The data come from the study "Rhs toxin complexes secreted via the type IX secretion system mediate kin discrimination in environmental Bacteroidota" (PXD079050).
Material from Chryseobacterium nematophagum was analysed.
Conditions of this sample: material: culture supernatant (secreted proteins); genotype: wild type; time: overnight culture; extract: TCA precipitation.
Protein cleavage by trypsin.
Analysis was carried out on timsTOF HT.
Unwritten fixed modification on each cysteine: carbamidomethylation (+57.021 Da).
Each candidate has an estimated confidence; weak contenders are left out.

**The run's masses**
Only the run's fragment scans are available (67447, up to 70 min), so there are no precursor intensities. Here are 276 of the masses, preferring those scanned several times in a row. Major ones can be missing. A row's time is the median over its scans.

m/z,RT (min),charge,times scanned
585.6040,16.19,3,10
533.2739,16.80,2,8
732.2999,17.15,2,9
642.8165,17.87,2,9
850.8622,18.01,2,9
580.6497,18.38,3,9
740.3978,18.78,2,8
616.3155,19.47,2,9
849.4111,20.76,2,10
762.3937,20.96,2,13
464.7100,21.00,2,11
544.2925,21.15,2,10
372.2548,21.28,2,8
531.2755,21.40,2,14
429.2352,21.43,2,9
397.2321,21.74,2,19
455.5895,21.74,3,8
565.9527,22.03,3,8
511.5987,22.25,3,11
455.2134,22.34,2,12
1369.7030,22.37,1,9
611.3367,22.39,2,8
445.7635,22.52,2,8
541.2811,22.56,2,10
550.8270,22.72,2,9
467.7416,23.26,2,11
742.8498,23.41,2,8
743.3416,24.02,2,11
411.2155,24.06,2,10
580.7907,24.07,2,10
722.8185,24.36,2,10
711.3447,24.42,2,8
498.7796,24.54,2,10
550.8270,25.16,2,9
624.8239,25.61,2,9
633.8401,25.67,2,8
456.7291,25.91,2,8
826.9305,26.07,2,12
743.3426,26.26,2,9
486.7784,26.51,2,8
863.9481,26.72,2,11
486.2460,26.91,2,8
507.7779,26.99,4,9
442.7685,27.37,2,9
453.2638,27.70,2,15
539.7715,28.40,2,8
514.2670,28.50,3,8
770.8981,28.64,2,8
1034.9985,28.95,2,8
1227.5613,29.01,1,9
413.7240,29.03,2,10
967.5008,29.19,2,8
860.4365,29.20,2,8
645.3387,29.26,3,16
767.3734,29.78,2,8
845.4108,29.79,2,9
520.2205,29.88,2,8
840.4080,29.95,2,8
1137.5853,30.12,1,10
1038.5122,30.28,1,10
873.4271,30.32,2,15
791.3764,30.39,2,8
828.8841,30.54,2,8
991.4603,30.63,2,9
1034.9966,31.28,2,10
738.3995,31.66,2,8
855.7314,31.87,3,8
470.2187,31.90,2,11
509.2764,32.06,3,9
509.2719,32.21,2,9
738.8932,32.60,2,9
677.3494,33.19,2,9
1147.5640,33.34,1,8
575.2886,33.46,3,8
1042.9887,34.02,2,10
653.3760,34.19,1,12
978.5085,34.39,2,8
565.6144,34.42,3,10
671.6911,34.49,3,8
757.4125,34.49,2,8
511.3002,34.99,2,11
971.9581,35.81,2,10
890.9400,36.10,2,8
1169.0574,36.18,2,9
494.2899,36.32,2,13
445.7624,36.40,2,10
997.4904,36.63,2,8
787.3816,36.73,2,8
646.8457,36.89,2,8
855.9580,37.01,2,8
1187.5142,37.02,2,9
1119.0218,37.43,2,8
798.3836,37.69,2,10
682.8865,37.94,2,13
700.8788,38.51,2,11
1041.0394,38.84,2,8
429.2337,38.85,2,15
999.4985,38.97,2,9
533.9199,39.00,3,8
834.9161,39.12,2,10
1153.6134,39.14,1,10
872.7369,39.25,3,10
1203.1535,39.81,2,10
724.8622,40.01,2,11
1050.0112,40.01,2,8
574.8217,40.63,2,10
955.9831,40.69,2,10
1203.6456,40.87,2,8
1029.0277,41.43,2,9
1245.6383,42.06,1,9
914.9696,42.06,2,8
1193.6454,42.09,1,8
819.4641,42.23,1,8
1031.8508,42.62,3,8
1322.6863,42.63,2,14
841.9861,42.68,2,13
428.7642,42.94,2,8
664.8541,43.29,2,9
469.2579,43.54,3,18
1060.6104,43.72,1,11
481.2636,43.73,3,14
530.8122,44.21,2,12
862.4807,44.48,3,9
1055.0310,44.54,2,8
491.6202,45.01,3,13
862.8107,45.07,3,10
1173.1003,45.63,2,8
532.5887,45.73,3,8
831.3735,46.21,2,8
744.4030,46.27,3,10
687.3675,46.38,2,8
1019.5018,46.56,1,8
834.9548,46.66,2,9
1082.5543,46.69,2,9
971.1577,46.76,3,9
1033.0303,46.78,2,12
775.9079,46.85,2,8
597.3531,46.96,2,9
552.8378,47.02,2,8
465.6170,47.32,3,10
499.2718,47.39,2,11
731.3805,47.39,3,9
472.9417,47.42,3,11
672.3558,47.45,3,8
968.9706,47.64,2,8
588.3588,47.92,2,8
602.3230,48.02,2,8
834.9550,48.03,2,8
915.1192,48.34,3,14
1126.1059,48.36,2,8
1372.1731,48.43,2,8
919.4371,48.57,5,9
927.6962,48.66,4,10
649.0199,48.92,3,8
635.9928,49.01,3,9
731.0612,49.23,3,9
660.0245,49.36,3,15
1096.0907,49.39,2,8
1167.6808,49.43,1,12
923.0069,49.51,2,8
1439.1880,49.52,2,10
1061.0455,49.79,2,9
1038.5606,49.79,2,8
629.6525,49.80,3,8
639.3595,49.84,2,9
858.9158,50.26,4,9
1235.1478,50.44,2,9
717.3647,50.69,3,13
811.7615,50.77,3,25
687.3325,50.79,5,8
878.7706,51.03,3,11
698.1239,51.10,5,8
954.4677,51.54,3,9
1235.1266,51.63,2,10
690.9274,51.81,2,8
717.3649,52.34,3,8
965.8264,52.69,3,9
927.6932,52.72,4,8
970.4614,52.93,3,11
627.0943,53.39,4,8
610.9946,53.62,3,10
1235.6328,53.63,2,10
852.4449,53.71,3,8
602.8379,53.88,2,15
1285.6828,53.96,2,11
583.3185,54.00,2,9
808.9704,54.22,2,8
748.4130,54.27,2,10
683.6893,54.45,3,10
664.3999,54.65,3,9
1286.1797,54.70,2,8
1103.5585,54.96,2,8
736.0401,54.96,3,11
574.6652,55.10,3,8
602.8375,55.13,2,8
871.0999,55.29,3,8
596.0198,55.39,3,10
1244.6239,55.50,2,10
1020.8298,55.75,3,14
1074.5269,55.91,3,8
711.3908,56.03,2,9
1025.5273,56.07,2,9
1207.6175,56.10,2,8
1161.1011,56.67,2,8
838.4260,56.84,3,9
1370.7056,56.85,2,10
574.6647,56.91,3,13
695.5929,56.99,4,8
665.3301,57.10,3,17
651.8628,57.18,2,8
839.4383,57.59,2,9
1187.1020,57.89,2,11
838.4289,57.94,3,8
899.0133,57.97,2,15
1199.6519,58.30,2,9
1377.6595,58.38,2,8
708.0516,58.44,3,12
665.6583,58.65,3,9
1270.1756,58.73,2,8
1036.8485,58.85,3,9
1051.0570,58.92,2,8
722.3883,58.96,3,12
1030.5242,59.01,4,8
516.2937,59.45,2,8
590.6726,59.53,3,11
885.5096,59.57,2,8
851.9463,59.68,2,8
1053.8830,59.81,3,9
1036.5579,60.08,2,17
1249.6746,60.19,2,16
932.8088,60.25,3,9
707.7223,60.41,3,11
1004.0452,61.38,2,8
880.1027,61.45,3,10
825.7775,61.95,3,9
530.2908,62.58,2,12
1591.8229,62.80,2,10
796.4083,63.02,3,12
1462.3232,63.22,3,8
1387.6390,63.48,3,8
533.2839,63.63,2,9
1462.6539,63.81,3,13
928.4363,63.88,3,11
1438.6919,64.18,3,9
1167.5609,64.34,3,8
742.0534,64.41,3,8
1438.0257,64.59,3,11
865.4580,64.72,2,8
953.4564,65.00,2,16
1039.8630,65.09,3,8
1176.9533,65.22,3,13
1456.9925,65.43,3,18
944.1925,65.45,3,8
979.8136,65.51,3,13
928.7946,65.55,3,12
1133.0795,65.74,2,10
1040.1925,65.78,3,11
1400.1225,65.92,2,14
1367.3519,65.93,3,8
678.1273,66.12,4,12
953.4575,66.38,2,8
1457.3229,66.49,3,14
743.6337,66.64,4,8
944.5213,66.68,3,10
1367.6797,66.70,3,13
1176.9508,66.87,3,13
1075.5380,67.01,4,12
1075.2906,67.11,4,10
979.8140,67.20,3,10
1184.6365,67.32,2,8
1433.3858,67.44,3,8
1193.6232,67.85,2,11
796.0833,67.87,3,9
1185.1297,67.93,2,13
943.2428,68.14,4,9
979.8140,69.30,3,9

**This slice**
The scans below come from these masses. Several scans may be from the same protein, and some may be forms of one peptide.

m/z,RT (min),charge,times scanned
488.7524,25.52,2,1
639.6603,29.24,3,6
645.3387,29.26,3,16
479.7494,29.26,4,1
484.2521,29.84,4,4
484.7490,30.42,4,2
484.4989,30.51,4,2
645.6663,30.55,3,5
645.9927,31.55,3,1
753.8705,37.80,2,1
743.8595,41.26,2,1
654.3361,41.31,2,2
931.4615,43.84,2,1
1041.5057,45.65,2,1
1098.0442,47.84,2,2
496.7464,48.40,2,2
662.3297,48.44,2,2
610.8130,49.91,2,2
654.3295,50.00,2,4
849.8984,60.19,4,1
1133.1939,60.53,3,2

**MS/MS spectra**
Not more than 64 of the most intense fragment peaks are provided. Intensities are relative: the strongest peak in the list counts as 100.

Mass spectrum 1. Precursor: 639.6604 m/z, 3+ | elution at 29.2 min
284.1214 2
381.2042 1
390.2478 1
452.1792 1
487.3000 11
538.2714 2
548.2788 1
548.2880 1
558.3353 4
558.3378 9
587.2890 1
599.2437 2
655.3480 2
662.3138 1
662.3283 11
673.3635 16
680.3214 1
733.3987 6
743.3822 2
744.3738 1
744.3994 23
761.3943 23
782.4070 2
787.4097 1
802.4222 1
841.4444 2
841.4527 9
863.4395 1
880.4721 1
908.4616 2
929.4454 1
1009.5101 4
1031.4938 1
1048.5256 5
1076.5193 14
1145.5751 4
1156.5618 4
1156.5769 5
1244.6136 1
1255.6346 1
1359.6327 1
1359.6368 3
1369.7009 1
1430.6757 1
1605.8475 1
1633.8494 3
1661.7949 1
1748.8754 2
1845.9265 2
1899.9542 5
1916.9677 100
Candidate peptides:
  VRYENVFN[-17.0265]APADAPSKR: 0.75
Peak identities: y3 at 390.2478 | y4 at 487.3000 | y5 at 558.3353 | y6 at 673.3635 | y7 at 744.3994 | y8 at 841.4527 | y10 at 1009.5101 | y11 at 1156.5769 | y12 at 1255.6346 | y13 at 1369.7009 | y15 at 1661.7949 | b4 at 548.2788 | b5 at 662.3283 | b6 at 761.3943 | b6^2 at 381.2042 | b7 at 908.4616 | b9 at 1076.5193 | b10^2 at 587.2890 | b11 at 1244.6136 | b12 at 1359.6327 | b12^2 at 680.3214 | b13 at 1430.6757 | y6-18 at 655.3480 | b6-18 at 743.3822 | b6-17 at 744.3738 | a6 at 733.3987 | a7 at 880.4721 | a9 at 1048.5256 | p at 1916.9677

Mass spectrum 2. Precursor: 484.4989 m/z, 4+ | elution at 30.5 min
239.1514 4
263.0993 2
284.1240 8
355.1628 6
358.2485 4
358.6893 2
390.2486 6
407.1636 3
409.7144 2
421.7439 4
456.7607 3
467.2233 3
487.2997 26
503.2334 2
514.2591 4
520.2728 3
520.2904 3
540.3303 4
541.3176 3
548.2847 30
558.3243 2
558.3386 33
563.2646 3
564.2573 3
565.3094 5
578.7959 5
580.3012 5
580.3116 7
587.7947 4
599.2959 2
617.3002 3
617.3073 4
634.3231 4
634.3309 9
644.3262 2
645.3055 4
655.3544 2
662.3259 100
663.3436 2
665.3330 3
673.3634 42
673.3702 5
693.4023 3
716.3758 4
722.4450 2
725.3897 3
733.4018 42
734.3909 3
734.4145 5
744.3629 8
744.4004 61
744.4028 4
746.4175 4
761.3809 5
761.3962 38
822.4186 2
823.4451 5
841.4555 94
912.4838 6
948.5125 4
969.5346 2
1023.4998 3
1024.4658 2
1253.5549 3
Candidate peptides:
  VRYENVFN[+0.9840]APADAPSKR: 0.98
Peak identities: y3 at 390.2486 | y4 at 487.2997 | y5 at 558.3386 | y6 at 673.3634 | y7 at 744.4004 | y8 at 841.4555 | y9 at 912.4838 | y10^2 at 514.2591 | y11^2 at 587.7947 | b4 at 548.2847 | b5 at 662.3259 | b6 at 761.3962 | b8 at 1023.4998 | y5-18 at 540.3303 | y6-18 at 655.3544 | y8-18 at 823.4451 | y11-18^2 at 578.7959 | b2-17 at 239.1514 | b5-17 at 645.3055 | b6-17 at 744.3629 | a4 at 520.2904 | a5 at 634.3309 | a6 at 733.4018 | N[+0.9840]AP internal at 284.1240 | N[+0.9840]APA internal at 355.1628

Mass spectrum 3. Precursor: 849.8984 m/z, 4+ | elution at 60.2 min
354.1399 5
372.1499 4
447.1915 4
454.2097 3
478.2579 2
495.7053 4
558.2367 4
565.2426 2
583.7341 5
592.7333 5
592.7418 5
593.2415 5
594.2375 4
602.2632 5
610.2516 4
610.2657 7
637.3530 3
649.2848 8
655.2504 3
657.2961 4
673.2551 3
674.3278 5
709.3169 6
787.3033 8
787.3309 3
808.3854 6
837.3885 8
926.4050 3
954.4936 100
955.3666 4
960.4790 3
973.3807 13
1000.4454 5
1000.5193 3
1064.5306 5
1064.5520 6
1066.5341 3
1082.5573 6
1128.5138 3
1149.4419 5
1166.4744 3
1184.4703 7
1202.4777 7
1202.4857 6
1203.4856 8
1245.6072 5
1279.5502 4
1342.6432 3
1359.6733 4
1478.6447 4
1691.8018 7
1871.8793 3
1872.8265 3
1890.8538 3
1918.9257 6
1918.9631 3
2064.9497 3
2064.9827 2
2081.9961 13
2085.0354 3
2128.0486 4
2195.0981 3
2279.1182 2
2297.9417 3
Candidate peptides:
  ENQWDNWQTLYGGIQGFNYQPGYEYVVK: 0.99
Peak identities: y5 at 637.3530 | y8 at 954.4936 | y9 at 1082.5573 | y10 at 1245.6072 | y11 at 1359.6733 | y14 at 1691.8018 | y17 at 1918.9257 | y18 at 2081.9961 | y19 at 2195.0981 | b3 at 372.1499 | b4 at 558.2367 | b5 at 673.2551 | b6 at 787.3033 | b7 at 973.3807 | b9 at 1202.4857 | b11 at 1478.6447 | b16 at 1890.8538 | y9-18 at 1064.5306 | y11-17 at 1342.6432 | y14-18^2 at 837.3885 | y18-17 at 2064.9827 | y20-17 at 2279.1182 | b3-18 at 354.1399 | b5-18 at 655.2504 | b7-18 at 955.3666 | b9-18 at 1184.4703 | b16-18 at 1872.8265 | PGYEY internal at 610.2516 | PGYEYV internal at 709.3169 | b9 isotope at 1203.4856

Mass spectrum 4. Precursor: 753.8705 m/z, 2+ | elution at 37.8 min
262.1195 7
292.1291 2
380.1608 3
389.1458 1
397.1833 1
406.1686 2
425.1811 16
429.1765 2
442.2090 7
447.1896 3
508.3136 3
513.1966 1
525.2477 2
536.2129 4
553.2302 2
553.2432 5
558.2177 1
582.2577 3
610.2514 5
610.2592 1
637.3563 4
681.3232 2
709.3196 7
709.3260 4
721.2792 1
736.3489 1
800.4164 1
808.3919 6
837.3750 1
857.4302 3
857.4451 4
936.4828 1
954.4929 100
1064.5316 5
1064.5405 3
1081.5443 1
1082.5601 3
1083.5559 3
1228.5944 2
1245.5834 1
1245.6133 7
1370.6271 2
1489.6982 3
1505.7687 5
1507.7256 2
Against scan 3, this peptide measures about 1889.84 Da lighter. The peaks in common include scan 3's y5, y8, y9 and y10.
Candidate peptides:
  FNYQPGYEYVVK: 0.99
Peak identities: y4 at 508.3136 | y5 at 637.3563 | y6 at 800.4164 | y7 at 857.4451 | y8 at 954.4929 | y9 at 1082.5601 | y10 at 1245.6133 | b2 at 262.1195 | b3 at 425.1811 | b4 at 553.2432 | y8-18 at 936.4828 | y9-18 at 1064.5405 | y10-17 at 1228.5944 | b4-17 at 536.2129 | a3 at 397.1833 | a4 at 525.2477 | YQ internal at 292.1291 | PGYE internal at 447.1896 | GYEY internal at 513.1966 | PGYEY internal at 610.2514 | PGYEYV internal at 709.3196 | y9 isotope at 1083.5559

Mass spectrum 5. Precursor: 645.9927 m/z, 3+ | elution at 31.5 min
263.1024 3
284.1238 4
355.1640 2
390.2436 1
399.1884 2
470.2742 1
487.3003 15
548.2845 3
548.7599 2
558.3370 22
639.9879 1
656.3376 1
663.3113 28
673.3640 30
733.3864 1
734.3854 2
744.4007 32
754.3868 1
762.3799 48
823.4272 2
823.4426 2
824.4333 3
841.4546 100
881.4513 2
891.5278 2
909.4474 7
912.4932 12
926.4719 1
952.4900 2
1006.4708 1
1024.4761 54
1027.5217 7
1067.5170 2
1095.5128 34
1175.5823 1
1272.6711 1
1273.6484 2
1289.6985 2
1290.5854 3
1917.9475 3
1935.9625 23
Relative to scan 2, the neutral mass is about 0.99 Da heavier. The peaks in common include that scan's b4, y3, y4, y5, y6, y7, y8 and y9. Moved by the same mass: scan 2's b5 to 663.3113, b6 to 762.3799, b8 to 1024.4761.
Candidate peptides:
  VRYEN[+0.9840]VFN[+0.9840]APADAPSKR: 0.99
Peak identities: y3 at 390.2436 | y4 at 487.3003 | y5 at 558.3370 | y6 at 673.3640 | y7 at 744.4007 | y8 at 841.4546 | y9 at 912.4932 | y10 at 1027.5217 | y12 at 1273.6484 | b4 at 548.2845 | b5 at 663.3113 | b6 at 762.3799 | b7 at 909.4474 | b8 at 1024.4761 | b9 at 1095.5128 | y4-17 at 470.2742 | y6-17 at 656.3376 | y8-18 at 823.4426 | y8-17 at 824.4333 | b8-18 at 1006.4708 | a6 at 734.3854 | a7 at 881.4513 | a9 at 1067.5170 | p-18^3 at 639.9879 | p at 1935.9625 | FN[+0.9840] internal at 263.1024 | N[+0.9840]AP internal at 284.1238 | N[+0.9840]APA internal at 355.1640

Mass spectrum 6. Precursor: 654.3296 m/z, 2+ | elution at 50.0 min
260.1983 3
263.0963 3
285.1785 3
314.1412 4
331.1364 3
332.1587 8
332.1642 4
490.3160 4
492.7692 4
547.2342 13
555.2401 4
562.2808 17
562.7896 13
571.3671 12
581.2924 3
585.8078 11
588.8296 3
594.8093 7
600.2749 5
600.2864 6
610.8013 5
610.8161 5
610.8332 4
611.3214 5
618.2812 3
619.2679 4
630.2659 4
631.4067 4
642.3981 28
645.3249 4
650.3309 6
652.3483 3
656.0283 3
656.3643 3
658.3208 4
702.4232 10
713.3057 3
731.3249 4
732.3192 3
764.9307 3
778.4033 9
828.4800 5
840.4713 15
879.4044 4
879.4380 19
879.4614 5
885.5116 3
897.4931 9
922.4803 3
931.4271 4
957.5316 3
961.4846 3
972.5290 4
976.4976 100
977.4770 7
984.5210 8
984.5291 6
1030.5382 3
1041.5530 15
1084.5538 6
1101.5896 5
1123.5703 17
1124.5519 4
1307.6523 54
Candidate peptides:
  SPFPTQCLMVK: 0.99
Peak identities: y5 at 650.3309 | y6 at 778.4033 | y7 at 879.4380 | y8 at 976.4976 | y9 at 1123.5703 | y9^2 at 562.2808 | y10^2 at 610.8161 | b3 at 332.1587 | b6 at 658.3208 | b8 at 931.4271 | p-18^2 at 645.3249 | p at 1307.6523 | PTQCLM internal at 731.3249 | y10^2 isotope at 611.3214

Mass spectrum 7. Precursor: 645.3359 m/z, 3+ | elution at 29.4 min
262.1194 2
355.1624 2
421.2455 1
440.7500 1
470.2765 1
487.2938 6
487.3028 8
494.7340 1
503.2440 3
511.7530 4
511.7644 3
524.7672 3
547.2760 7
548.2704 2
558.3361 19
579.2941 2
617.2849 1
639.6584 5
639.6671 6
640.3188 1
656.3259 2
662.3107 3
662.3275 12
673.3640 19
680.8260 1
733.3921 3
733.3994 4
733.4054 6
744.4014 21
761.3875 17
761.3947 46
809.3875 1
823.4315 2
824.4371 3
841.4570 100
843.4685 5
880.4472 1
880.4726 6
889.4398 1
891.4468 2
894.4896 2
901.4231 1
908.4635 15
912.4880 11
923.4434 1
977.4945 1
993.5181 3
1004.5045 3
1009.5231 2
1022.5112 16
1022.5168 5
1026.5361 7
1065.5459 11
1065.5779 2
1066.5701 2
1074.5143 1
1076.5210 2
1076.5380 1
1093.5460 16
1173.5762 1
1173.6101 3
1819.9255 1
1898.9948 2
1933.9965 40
Relative to scan 2, the neutral mass is about 0.98 Da lighter. Shared peaks include scan 2's b5, b6, y4, y5, y6, y7, y8 and y9. Shifted by that mass: that scan's b8 to 1022.5112.
Candidate peptides:
  VRYENVFNAPADAPSKR: 0.99
Peak identities: y4 at 487.3028 | y5 at 558.3361 | y6 at 673.3640 | y7 at 744.4014 | y8 at 841.4570 | y9 at 912.4880 | y10 at 1026.5361 | y11 at 1173.6101 | b5 at 662.3275 | b6 at 761.3947 | b7 at 908.4635 | b8 at 1022.5112 | b8^2 at 511.7530 | b9 at 1093.5460 | b9^2 at 547.2760 | b16^2 at 880.4472 | y4-17 at 470.2765 | y8-17 at 824.4371 | y9-18 at 894.4896 | b7-17 at 891.4468 | b8-18 at 1004.5045 | b8-17^2 at 503.2440 | b9-17 at 1076.5210 | b10-17 at 1173.5762 | a6 at 733.3994 | a7 at 880.4726 | a9 at 1065.5459 | p-17^3 at 639.6584 | p at 1933.9965 | FN internal at 262.1194 | APAD internal at 355.1624

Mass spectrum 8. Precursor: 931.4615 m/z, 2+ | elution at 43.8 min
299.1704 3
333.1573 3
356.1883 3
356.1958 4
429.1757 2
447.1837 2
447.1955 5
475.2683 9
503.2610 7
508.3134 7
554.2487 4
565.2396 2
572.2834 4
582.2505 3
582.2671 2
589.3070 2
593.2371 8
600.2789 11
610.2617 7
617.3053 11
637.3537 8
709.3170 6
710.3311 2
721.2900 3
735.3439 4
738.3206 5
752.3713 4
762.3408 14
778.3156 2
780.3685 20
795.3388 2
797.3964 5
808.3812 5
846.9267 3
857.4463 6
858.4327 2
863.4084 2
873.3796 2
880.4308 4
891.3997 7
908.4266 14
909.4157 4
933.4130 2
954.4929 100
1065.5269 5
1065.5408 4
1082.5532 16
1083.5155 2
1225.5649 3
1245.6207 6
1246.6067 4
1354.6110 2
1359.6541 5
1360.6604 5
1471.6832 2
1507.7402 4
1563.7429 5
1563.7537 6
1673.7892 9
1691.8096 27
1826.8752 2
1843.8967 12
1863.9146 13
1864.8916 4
Compared with scan 4, this peptide measures about 355.18 Da heavier. Recurring here: scan 4's y4, y5, y7, y8, y9 and y10. Shifted by that mass: scan 4's b2 to 617.3053 (b6 here), b3 to 780.3685 (b7 here), b4 to 908.4266 (b8 here).
Candidate peptides:
  GIQGFNYQPGYEYVVK: 0.99
Peak identities: y4 at 508.3134 | y5 at 637.3537 | y7 at 857.4463 | y8 at 954.4929 | y9 at 1082.5532 | y10 at 1245.6207 | y11 at 1359.6541 | y13 at 1563.7429 | y14 at 1691.8096 | b3 at 299.1704 | b4 at 356.1958 | b5 at 503.2610 | b6 at 617.3053 | b7 at 780.3685 | b8 at 908.4266 | b11 at 1225.5649 | b12 at 1354.6110 | y9-17 at 1065.5269 | y14-18 at 1673.7892 | b6-17 at 600.2789 | b8-17 at 891.3997 | a5 at 475.2683 | a6 at 589.3070 | a7 at 752.3713 | a8 at 880.4308 | QGF internal at 333.1573 | QGFN internal at 447.1955 | PGYEYV internal at 709.3170 | y11 isotope at 1360.6604

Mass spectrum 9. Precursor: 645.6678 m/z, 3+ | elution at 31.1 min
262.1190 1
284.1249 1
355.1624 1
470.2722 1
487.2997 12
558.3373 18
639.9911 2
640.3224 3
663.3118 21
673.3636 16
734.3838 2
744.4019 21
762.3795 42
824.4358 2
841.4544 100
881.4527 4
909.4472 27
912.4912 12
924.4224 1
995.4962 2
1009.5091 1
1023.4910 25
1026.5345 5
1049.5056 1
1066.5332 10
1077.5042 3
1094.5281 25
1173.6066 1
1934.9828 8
The same neutral mass as scan 2, in a different charge state. A modification may sit on another residue here, which would move the fragments between the two sites. Recurring here: that scan's b8, y4, y5, y6, y7, y8 and y9.
Candidate peptides:
  VRYEN[+0.9840]VFNAPADAPSKR: 0.90
Peak identities: y4 at 487.2997 | y5 at 558.3373 | y6 at 673.3636 | y7 at 744.4019 | y8 at 841.4544 | y9 at 912.4912 | y10 at 1026.5345 | y11 at 1173.6066 | b5 at 663.3118 | b6 at 762.3795 | b7 at 909.4472 | b8 at 1023.4910 | b9 at 1094.5281 | y4-17 at 470.2722 | y10-17 at 1009.5091 | b9-17 at 1077.5042 | a6 at 734.3838 | a7 at 881.4527 | a8 at 995.4962 | a9 at 1066.5332 | p-17^3 at 639.9911 | p at 1934.9828 | FN internal at 262.1190 | PAD internal at 284.1249 | APAD internal at 355.1624 | p-17^3 isotope at 640.3224

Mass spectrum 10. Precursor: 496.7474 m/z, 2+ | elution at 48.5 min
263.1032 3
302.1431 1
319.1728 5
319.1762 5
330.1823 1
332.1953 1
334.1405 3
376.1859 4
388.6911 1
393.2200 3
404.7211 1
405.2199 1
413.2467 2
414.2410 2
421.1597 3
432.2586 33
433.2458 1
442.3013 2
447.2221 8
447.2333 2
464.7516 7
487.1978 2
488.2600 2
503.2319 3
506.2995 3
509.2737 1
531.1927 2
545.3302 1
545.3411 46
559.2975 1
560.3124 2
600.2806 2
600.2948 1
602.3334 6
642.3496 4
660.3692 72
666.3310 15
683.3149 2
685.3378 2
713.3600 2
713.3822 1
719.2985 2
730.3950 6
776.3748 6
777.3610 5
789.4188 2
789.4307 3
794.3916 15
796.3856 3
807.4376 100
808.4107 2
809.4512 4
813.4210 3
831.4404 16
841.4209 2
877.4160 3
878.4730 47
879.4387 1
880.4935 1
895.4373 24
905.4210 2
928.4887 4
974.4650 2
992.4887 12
Candidate peptides:
  PTQCLM[+15.9949]VK: 0.90
Peak identities: y3 at 393.2200 | y4 at 506.2995 | y5 at 666.3310 | y6 at 794.3916 | y7 at 895.4373 | b4 at 487.1978 | b5 at 600.2806 | y3-17 at 376.1859 | y4-64 at 442.3013 | y5-64 at 602.3334 | y6-64 at 730.3950 | y6-17 at 777.3610 | y7-64 at 831.4404 | y7-18 at 877.4160 | b6-64 at 683.3149 | p-64^2 at 464.7516 | p at 992.4887

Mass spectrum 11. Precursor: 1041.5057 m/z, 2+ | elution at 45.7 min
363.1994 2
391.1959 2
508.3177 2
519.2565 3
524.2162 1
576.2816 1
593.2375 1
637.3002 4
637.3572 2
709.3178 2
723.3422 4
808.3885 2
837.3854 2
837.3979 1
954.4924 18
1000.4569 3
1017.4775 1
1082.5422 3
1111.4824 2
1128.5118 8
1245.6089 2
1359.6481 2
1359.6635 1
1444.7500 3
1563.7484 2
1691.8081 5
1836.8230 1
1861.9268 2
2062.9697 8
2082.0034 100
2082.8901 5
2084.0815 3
Relative to scan 8, the neutral mass is about 220.09 Da heavier. Shared peaks include scan 8's y4, y5, y8, y9, y10, y11, y13 and y14. Shifted by that mass: scan 8's b3 to 519.2565 (b5 here), b4 to 576.2816 (b6 here), b5 to 723.3422 (b7 here), b6 to 837.3854 (b8 here), b7 to 1000.4569 (b9 here).
Candidate peptides:
  YGGIQGFNYQPGYEYVVK: 0.99
Peak identities: y4 at 508.3177 | y5 at 637.3572 | y8 at 954.4924 | y9 at 1082.5422 | y10 at 1245.6089 | y11 at 1359.6635 | y13 at 1563.7484 | y14 at 1691.8081 | y16 at 1861.9268 | b4 at 391.1959 | b5 at 519.2565 | b6 at 576.2816 | b7 at 723.3422 | b8 at 837.3854 | b9 at 1000.4569 | b10 at 1128.5118 | b16 at 1836.8230 | y14-18^2 at 837.3979 | b10-17 at 1111.4824 | p at 2082.0034 | PGYEYV internal at 709.3178

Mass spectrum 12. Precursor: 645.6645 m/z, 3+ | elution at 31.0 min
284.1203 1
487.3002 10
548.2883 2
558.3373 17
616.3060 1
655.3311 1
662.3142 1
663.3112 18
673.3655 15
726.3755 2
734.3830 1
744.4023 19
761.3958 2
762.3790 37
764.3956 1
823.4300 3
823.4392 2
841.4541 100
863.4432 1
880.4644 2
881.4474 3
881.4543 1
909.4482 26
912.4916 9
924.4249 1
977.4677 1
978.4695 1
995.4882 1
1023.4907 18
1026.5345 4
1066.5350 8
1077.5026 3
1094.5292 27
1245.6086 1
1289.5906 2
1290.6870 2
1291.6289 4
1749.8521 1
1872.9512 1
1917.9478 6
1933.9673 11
Same neutral mass as scan 2, in a different charge state. A modification may sit on another residue here, which would move the fragments between the two sites. Shared peaks include scan 2's b4, b8, y4, y5, y6, y7, y8 and y9.
Candidate peptides:
  VRYEN[+0.9840]VFNAPADAPSKR: 0.98
Peak identities: y4 at 487.3002 | y5 at 558.3373 | y6 at 673.3655 | y7 at 744.4023 | y8 at 841.4541 | y9 at 912.4916 | y10 at 1026.5345 | b4 at 548.2883 | b5 at 663.3112 | b6 at 762.3790 | b7 at 909.4482 | b8 at 1023.4907 | b9 at 1094.5292 | y8-18 at 823.4392 | b9-17 at 1077.5026 | a6 at 734.3830 | a7 at 881.4543 | a9 at 1066.5350

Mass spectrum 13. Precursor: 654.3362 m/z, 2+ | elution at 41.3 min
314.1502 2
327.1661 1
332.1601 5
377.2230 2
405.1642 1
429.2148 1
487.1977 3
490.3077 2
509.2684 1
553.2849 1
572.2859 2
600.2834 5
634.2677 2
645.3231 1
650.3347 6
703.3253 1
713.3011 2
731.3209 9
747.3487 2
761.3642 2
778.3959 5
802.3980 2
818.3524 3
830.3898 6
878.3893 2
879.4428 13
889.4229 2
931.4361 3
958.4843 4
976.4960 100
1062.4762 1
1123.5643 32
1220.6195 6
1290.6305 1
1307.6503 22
The same precursor as scan 6, but 9 min earlier. The peaks in common include scan 6's b3, b8, y5, y6, y7, y8 and y9.
Candidate peptides:
  SPFPTQCLMVK: 0.99
Peak identities: y3 at 377.2230 | y4 at 490.3077 | y5 at 650.3347 | y6 at 778.3959 | y7 at 879.4428 | y8 at 976.4960 | y9 at 1123.5643 | y10 at 1220.6195 | b3 at 332.1601 | b4 at 429.2148 | b7 at 818.3524 | b8 at 931.4361 | b9 at 1062.4762 | y6-17 at 761.3642 | y8-18 at 958.4843 | y9-18^2 at 553.2849 | b3-18 at 314.1502 | p-18^2 at 645.3231 | p at 1307.6503 | PTQ internal at 327.1661 | CLM internal at 405.1642 | PTQC internal at 487.1977 | PTQCL internal at 600.2834 | PFPTQC internal at 731.3209

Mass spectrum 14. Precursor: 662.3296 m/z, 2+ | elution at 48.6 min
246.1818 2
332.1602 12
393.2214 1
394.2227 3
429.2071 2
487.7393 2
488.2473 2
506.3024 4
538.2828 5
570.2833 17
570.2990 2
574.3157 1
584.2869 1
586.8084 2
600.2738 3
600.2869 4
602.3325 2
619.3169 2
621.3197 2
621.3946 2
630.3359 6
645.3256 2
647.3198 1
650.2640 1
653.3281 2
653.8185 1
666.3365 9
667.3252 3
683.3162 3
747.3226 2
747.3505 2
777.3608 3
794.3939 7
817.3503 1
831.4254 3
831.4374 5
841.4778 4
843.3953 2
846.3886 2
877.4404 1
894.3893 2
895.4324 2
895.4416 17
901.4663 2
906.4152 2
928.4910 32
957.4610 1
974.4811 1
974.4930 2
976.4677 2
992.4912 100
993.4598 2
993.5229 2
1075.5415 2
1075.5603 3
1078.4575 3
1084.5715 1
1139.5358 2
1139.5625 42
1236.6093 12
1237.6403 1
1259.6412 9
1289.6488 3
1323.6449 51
Against scan 13, this peptide measures about 15.99 Da heavier. Recurring here: scan 13's b3 and b4. Shifted by that mass: that scan's b9 to 1078.4575, y4 to 506.3024, y5 to 666.3365, y6 to 794.3939, y7 to 895.4416.
Candidate peptides:
  SPFPTQCLM[+15.9949]VK: 0.99
Peak identities: y2 at 246.1818 | y3 at 393.2214 | y4 at 506.3024 | y5 at 666.3365 | y6 at 794.3939 | y7 at 895.4416 | y8 at 992.4912 | y9 at 1139.5625 | y9^2 at 570.2833 | y10 at 1236.6093 | b3 at 332.1602 | b4 at 429.2071 | b9 at 1078.4575 | y5-64 at 602.3325 | y6-17 at 777.3608 | y7-64 at 831.4374 | y7-18 at 877.4404 | y8-64 at 928.4910 | y8-18 at 974.4811 | y8-18^2 at 487.7393 | y9-64 at 1075.5603 | y9-64^2 at 538.2828 | p-18^2 at 653.3281 | p-17^2 at 653.8185 | p at 1323.6449 | PTQCL internal at 600.2869 | PTQCLM[+15.9949] internal at 747.3226

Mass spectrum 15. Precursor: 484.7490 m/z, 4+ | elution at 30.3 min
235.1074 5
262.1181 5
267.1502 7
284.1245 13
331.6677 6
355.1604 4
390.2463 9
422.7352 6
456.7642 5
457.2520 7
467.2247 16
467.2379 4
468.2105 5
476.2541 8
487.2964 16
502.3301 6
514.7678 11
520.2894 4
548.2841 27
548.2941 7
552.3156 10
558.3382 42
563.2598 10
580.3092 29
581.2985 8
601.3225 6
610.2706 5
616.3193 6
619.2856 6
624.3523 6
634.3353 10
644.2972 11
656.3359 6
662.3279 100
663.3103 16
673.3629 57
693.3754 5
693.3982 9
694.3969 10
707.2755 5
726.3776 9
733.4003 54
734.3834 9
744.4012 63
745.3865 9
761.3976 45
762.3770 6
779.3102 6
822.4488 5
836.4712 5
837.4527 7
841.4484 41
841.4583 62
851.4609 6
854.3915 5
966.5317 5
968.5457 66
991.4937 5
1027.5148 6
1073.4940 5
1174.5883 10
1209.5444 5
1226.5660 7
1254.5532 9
Candidate peptides:
  VRYENVFN[+0.9840]APADAPSKR picked at isotope +1: 0.90
Peak identities: y3 at 390.2463 | y4 at 487.2964 | y5 at 558.3382 | y6 at 673.3629 | y7 at 744.4012 | y8 at 841.4484 | y10 at 1027.5148 | y11 at 1174.5883 | b4 at 548.2841 | b5 at 662.3279 | b5^2 at 331.6677 | b6 at 761.3976 | y6-17 at 656.3359 | a4 at 520.2894 | a5 at 634.3353 | a6 at 733.4003 | N[+0.9840]AP internal at 284.1245 | N[+0.9840]APA internal at 355.1604 | RYEN internal at 563.2598

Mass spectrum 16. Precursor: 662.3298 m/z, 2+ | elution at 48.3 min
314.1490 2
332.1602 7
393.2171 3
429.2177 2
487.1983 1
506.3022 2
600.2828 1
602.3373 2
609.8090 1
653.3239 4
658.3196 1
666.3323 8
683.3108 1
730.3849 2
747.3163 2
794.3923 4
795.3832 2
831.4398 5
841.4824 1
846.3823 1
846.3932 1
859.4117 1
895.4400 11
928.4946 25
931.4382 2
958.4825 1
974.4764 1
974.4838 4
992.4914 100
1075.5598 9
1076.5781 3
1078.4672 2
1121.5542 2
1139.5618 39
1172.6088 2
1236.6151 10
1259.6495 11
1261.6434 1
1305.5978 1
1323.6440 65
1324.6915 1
The same precursor as scan 14 and at about the same time. Recurring here: that scan's y3, y4, y5, y6, y7, y8, y9 and y10.
Candidate peptides:
  SPFPTQCLM[+15.9949]VK: 0.99
Peak identities: y3 at 393.2171 | y4 at 506.3022 | y5 at 666.3323 | y6 at 794.3923 | y7 at 895.4400 | y8 at 992.4914 | y9 at 1139.5618 | y10 at 1236.6151 | b3 at 332.1602 | b4 at 429.2177 | b6 at 658.3196 | b8 at 931.4382 | b9 at 1078.4672 | y5-64 at 602.3373 | y7-64 at 831.4398 | y8-64 at 928.4946 | y8-18 at 974.4764 | y9-64 at 1075.5598 | y9-18 at 1121.5542 | y10-64 at 1172.6088 | y10-18^2 at 609.8090 | b3-18 at 314.1490 | p-18^2 at 653.3239 | p at 1323.6440 | PTQC internal at 487.1983 | PTQCL internal at 600.2828 | PTQCLM[+15.9949] internal at 747.3163

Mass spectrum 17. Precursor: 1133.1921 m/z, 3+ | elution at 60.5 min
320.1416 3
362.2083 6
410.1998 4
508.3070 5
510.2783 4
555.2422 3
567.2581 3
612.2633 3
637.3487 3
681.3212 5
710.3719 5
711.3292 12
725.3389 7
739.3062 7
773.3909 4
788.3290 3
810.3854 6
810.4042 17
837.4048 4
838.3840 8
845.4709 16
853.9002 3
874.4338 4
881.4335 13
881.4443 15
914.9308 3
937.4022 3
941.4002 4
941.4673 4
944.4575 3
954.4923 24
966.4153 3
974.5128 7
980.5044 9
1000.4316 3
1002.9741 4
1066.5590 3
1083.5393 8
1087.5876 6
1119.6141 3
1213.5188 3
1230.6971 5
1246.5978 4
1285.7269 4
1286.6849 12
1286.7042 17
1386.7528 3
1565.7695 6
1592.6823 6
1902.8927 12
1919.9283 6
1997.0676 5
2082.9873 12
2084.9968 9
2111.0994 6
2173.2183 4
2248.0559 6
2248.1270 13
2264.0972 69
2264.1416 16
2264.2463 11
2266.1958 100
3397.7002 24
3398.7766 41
Relative to scan 3, the neutral mass is about 0.99 Da heavier. The peaks in common include scan 3's y5 and y8. Moved by the same mass: scan 3's y9 to 1083.5393, y10 to 1246.5978, y17 to 1919.9283, y18 to 2082.9873.
Candidate peptides:
  ENQWDNWQTLYGGIQGFNYQ[+0.9840]PGYEYVVK: 0.85
Peak identities: y4 at 508.3070 | y5 at 637.3487 | y8 at 954.4923 | y9 at 1083.5393 | y10 at 1246.5978 | y17 at 1919.9283 | y18 at 2082.9873 | b13 at 1592.6823 | y14-17^2 at 838.3840 | y17-17 at 1902.8927

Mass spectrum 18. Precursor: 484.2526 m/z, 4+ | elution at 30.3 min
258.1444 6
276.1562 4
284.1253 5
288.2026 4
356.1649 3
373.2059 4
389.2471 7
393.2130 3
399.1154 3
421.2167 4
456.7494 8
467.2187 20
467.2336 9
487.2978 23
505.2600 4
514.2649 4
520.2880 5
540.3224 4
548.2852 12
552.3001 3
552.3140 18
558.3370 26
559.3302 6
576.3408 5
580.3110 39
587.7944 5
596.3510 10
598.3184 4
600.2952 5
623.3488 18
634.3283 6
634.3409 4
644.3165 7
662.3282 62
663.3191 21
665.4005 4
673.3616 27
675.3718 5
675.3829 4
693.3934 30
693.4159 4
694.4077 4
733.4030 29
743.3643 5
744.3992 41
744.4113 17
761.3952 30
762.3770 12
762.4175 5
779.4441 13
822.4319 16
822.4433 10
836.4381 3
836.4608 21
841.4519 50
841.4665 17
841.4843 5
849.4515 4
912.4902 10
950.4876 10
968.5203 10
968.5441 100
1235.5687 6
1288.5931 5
Same neutral mass as scan 7, at another charge. The peaks in common include scan 7's b5, b6, y4, y5, y6, y7, y8 and y9.
Candidate peptides:
  VRYENVFNAPADAPSKR: 0.99
Peak identities: y4 at 487.2978 | y5 at 558.3370 | y6 at 673.3616 | y7 at 744.3992 | y8 at 841.4519 | y9 at 912.4902 | y9^2 at 456.7494 | b4 at 548.2852 | b5 at 662.3282 | b6 at 761.3952 | y5-18 at 540.3224 | y10-17^2 at 505.2600 | b5-18 at 644.3165 | a4 at 520.2880 | a5 at 634.3283 | a6 at 733.4030 | PAD internal at 284.1253
Likely co-fragmented peptide: MGGVATIYR (2+, m/z 484.25): y4 at 552.3140 | y5 at 623.3488 | y7 at 779.4441 | y8 at 836.4608

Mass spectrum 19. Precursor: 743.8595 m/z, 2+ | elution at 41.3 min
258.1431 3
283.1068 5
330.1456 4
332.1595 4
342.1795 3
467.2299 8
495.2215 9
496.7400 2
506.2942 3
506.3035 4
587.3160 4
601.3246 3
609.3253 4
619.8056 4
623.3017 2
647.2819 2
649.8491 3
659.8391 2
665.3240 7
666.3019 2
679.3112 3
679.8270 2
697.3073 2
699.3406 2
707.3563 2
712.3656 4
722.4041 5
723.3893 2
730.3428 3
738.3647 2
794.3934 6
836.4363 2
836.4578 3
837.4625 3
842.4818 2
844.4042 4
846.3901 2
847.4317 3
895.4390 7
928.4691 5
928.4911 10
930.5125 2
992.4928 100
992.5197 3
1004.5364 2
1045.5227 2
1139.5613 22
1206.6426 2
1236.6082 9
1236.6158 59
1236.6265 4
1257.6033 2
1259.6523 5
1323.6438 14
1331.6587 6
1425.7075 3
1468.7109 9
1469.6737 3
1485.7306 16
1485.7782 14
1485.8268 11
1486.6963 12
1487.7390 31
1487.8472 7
Relative to scan 16, the neutral mass is about 163.06 Da heavier. The peaks in common include that scan's y4, y6, y7, y8, y9 and y10. Shifted by that mass: scan 16's b3 to 495.2215 (b4 here).
Candidate peptides:
  YSPFPTQCLM[+15.9949]VK: 0.99
Peak identities: y4 at 506.3035 | y6 at 794.3934 | y7 at 895.4390 | y8 at 992.4928 | y8^2 at 496.7400 | y9 at 1139.5613 | y10 at 1236.6082 | y11 at 1323.6438 | b4 at 495.2215 | y8-64 at 928.4911 | y11-64 at 1259.6523 | b3-18 at 330.1456 | a4 at 467.2299 | SPF internal at 332.1595 | PFP internal at 342.1795

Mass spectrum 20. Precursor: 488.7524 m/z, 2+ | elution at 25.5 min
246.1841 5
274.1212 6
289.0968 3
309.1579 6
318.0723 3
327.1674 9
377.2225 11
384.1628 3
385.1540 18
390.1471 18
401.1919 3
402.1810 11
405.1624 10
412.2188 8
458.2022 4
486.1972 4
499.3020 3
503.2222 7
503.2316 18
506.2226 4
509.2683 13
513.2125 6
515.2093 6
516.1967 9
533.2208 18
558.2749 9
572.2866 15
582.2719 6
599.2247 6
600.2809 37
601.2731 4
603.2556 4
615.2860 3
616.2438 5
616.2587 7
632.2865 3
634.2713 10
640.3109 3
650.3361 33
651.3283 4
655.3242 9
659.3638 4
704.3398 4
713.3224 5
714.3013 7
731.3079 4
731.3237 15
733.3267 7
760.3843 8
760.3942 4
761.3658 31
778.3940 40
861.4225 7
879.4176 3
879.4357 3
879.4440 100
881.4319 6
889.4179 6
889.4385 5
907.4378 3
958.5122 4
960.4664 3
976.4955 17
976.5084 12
Relative to scan 10, the neutral mass is about 15.99 Da lighter. The peaks in common include that scan's b5. Moved by the same mass: scan 10's y3 to 377.2225, y5 to 650.3361, y6 to 778.3940, y7 to 879.4440.
Candidate peptides:
  PTQCLMVK: 0.98
Peak identities: y2 at 246.1841 | y3 at 377.2225 | y5 at 650.3361 | y6 at 778.3940 | y7 at 879.4440 | b3 at 327.1674 | b5 at 600.2809 | b6 at 731.3237 | y6-17 at 761.3658 | b3-18 at 309.1579 | b5-18 at 582.2719 | b6-17 at 714.3013 | a5 at 572.2866 | p at 976.4955 | CL internal at 274.1212 | QC internal at 289.0968 | TQC internal at 390.1471 | QCL internal at 402.1810 | CLM internal at 405.1624 | TQCL internal at 503.2316 | QCLM internal at 533.2208

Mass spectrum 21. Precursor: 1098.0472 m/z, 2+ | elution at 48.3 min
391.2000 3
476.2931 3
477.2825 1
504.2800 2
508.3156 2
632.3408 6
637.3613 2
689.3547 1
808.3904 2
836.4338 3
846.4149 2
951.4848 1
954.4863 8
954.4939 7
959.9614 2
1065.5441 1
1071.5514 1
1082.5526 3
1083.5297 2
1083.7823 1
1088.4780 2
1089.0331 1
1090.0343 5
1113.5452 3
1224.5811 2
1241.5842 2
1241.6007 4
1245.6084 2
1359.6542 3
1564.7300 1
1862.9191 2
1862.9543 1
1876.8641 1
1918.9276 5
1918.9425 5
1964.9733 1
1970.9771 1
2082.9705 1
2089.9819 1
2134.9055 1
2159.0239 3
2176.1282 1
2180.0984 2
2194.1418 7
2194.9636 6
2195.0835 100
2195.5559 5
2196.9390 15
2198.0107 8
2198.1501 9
Compared with scan 11, the neutral mass is about 113.08 Da heavier. Recurring here: scan 11's y4, y5, y8, y9, y10 and y11. Shifted by that mass: that scan's b4 to 504.2800 (b5 here), b5 to 632.3408 (b6 here), b6 to 689.3547 (b7 here), b7 to 836.4338 (b8 here), b9 to 1113.5452 (b10 here).
Candidate peptides:
  LYGGIQGFNYQPGYEYVVK: 0.99
Peak identities: y4 at 508.3156 | y5 at 637.3613 | y8 at 954.4939 | y9 at 1082.5526 | y10 at 1245.6084 | y11 at 1359.6542 | y14^2 at 846.4149 | y17 at 1918.9276 | y17^2 at 959.9614 | b4 at 391.2000 | b5 at 504.2800 | b6 at 632.3408 | b7 at 689.3547 | b8 at 836.4338 | b10 at 1113.5452 | b11 at 1241.6007 | y9-17 at 1065.5441 | b11-17 at 1224.5811 | p-18^2 at 1089.0331 | p at 2195.0835

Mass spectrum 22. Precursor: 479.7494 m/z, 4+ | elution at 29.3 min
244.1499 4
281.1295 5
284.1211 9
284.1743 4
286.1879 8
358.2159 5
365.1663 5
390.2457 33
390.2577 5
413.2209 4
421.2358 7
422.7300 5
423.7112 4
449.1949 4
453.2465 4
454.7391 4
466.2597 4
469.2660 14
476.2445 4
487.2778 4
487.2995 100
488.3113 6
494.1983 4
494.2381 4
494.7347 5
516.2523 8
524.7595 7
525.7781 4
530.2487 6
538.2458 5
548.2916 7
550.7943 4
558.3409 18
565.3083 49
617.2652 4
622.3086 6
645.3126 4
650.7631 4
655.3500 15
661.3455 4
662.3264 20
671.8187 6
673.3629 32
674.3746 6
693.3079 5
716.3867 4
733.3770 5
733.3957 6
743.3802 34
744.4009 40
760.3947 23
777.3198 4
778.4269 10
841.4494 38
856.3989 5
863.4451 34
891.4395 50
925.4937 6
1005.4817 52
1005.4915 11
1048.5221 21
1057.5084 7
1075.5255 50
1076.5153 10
Candidate peptides: none found

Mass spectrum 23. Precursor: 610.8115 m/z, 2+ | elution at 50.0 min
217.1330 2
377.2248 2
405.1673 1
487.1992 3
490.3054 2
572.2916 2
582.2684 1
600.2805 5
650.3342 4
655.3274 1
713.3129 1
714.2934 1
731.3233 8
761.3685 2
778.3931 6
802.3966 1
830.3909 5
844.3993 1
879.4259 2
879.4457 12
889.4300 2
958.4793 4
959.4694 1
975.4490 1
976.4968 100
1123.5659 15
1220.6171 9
Compared with scan 6, the neutral mass is about 87.04 Da lighter. Shared peaks include scan 6's y5, y6, y7, y8 and y9. Moved by the same mass: that scan's b8 to 844.3993 (b7 here).
Candidate peptides:
  PFPTQCLMVK: 0.99
Peak identities: y3 at 377.2248 | y4 at 490.3054 | y5 at 650.3342 | y6 at 778.3931 | y7 at 879.4457 | y8 at 976.4968 | y9 at 1123.5659 | b6 at 731.3233 | b7 at 844.3993 | b8 at 975.4490 | y6-17 at 761.3685 | y8-18 at 958.4793 | y8-17 at 959.4694 | b6-18 at 713.3129 | b6-17 at 714.2934 | a2 at 217.1330 | p at 1220.6171 | PTQC internal at 487.1992 | PTQCL internal at 600.2805

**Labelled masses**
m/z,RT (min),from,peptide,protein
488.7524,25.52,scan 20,PTQCLMVK,DUF4377 domain-containing protein (A0A3M7L5R5)
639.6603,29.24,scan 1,VRYENVFN[-17.0265]APADAPSKR (uncertain),"DUF4377 domain-containing protein (A0A3M7L5R5), if the peptide is right"
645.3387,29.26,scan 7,VRYENVFNAPADAPSKR,DUF4377 domain-containing protein (A0A3M7L5R5)
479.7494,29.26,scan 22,unassigned,-
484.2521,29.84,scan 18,VRYENVFNAPADAPSKR,DUF4377 domain-containing protein (A0A3M7L5R5)
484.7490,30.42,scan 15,VRYENVFN[+0.9840]APADAPSKR picked at isotope +1,DUF4377 domain-containing protein (A0A3M7L5R5)
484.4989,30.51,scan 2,VRYENVFN[+0.9840]APADAPSKR,DUF4377 domain-containing protein (A0A3M7L5R5)
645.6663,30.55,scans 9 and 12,VRYEN[+0.9840]VFNAPADAPSKR,DUF4377 domain-containing protein (A0A3M7L5R5)
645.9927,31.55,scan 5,VRYEN[+0.9840]VFN[+0.9840]APADAPSKR,DUF4377 domain-containing protein (A0A3M7L5R5)
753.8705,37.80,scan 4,FNYQPGYEYVVK,DUF4377 domain-containing protein (A0A3M7L5R5)
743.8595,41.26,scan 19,YSPFPTQCLM[+15.9949]VK,DUF4377 domain-containing protein (A0A3M7L5R5)
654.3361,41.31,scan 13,SPFPTQCLMVK,DUF4377 domain-containing protein (A0A3M7L5R5)
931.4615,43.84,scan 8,GIQGFNYQPGYEYVVK,DUF4377 domain-containing protein (A0A3M7L5R5)
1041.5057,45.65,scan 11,YGGIQGFNYQPGYEYVVK,DUF4377 domain-containing protein (A0A3M7L5R5)
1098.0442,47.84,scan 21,LYGGIQGFNYQPGYEYVVK,DUF4377 domain-containing protein (A0A3M7L5R5)
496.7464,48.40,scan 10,PTQCLM[+15.9949]VK,DUF4377 domain-containing protein (A0A3M7L5R5)
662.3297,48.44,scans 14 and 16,SPFPTQCLM[+15.9949]VK,DUF4377 domain-containing protein (A0A3M7L5R5)
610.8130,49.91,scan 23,PFPTQCLMVK,DUF4377 domain-containing protein (A0A3M7L5R5)
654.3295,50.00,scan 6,SPFPTQCLMVK,DUF4377 domain-containing protein (A0A3M7L5R5)
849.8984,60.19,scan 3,ENQWDNWQTLYGGIQGFNYQPGYEYVVK,DUF4377 domain-containing protein (A0A3M7L5R5)
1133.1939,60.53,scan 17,ENQWDNWQTLYGGIQGFNYQ[+0.9840]PGYEYVVK,DUF4377 domain-containing protein (A0A3M7L5R5)

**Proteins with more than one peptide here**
- Scans 2, 3, 4, 5, 6, 7, 8, 9, 10, 11, 12, 13, 14, 15, 16, 17, 18, 19, 20, 21 and 23: 10 peptides of DUF4377 domain-containing protein (D1632_17330, A0A3M7L5R5). These scans cover residues 107-163 of its 177 residues. Scan 1 may belong here too.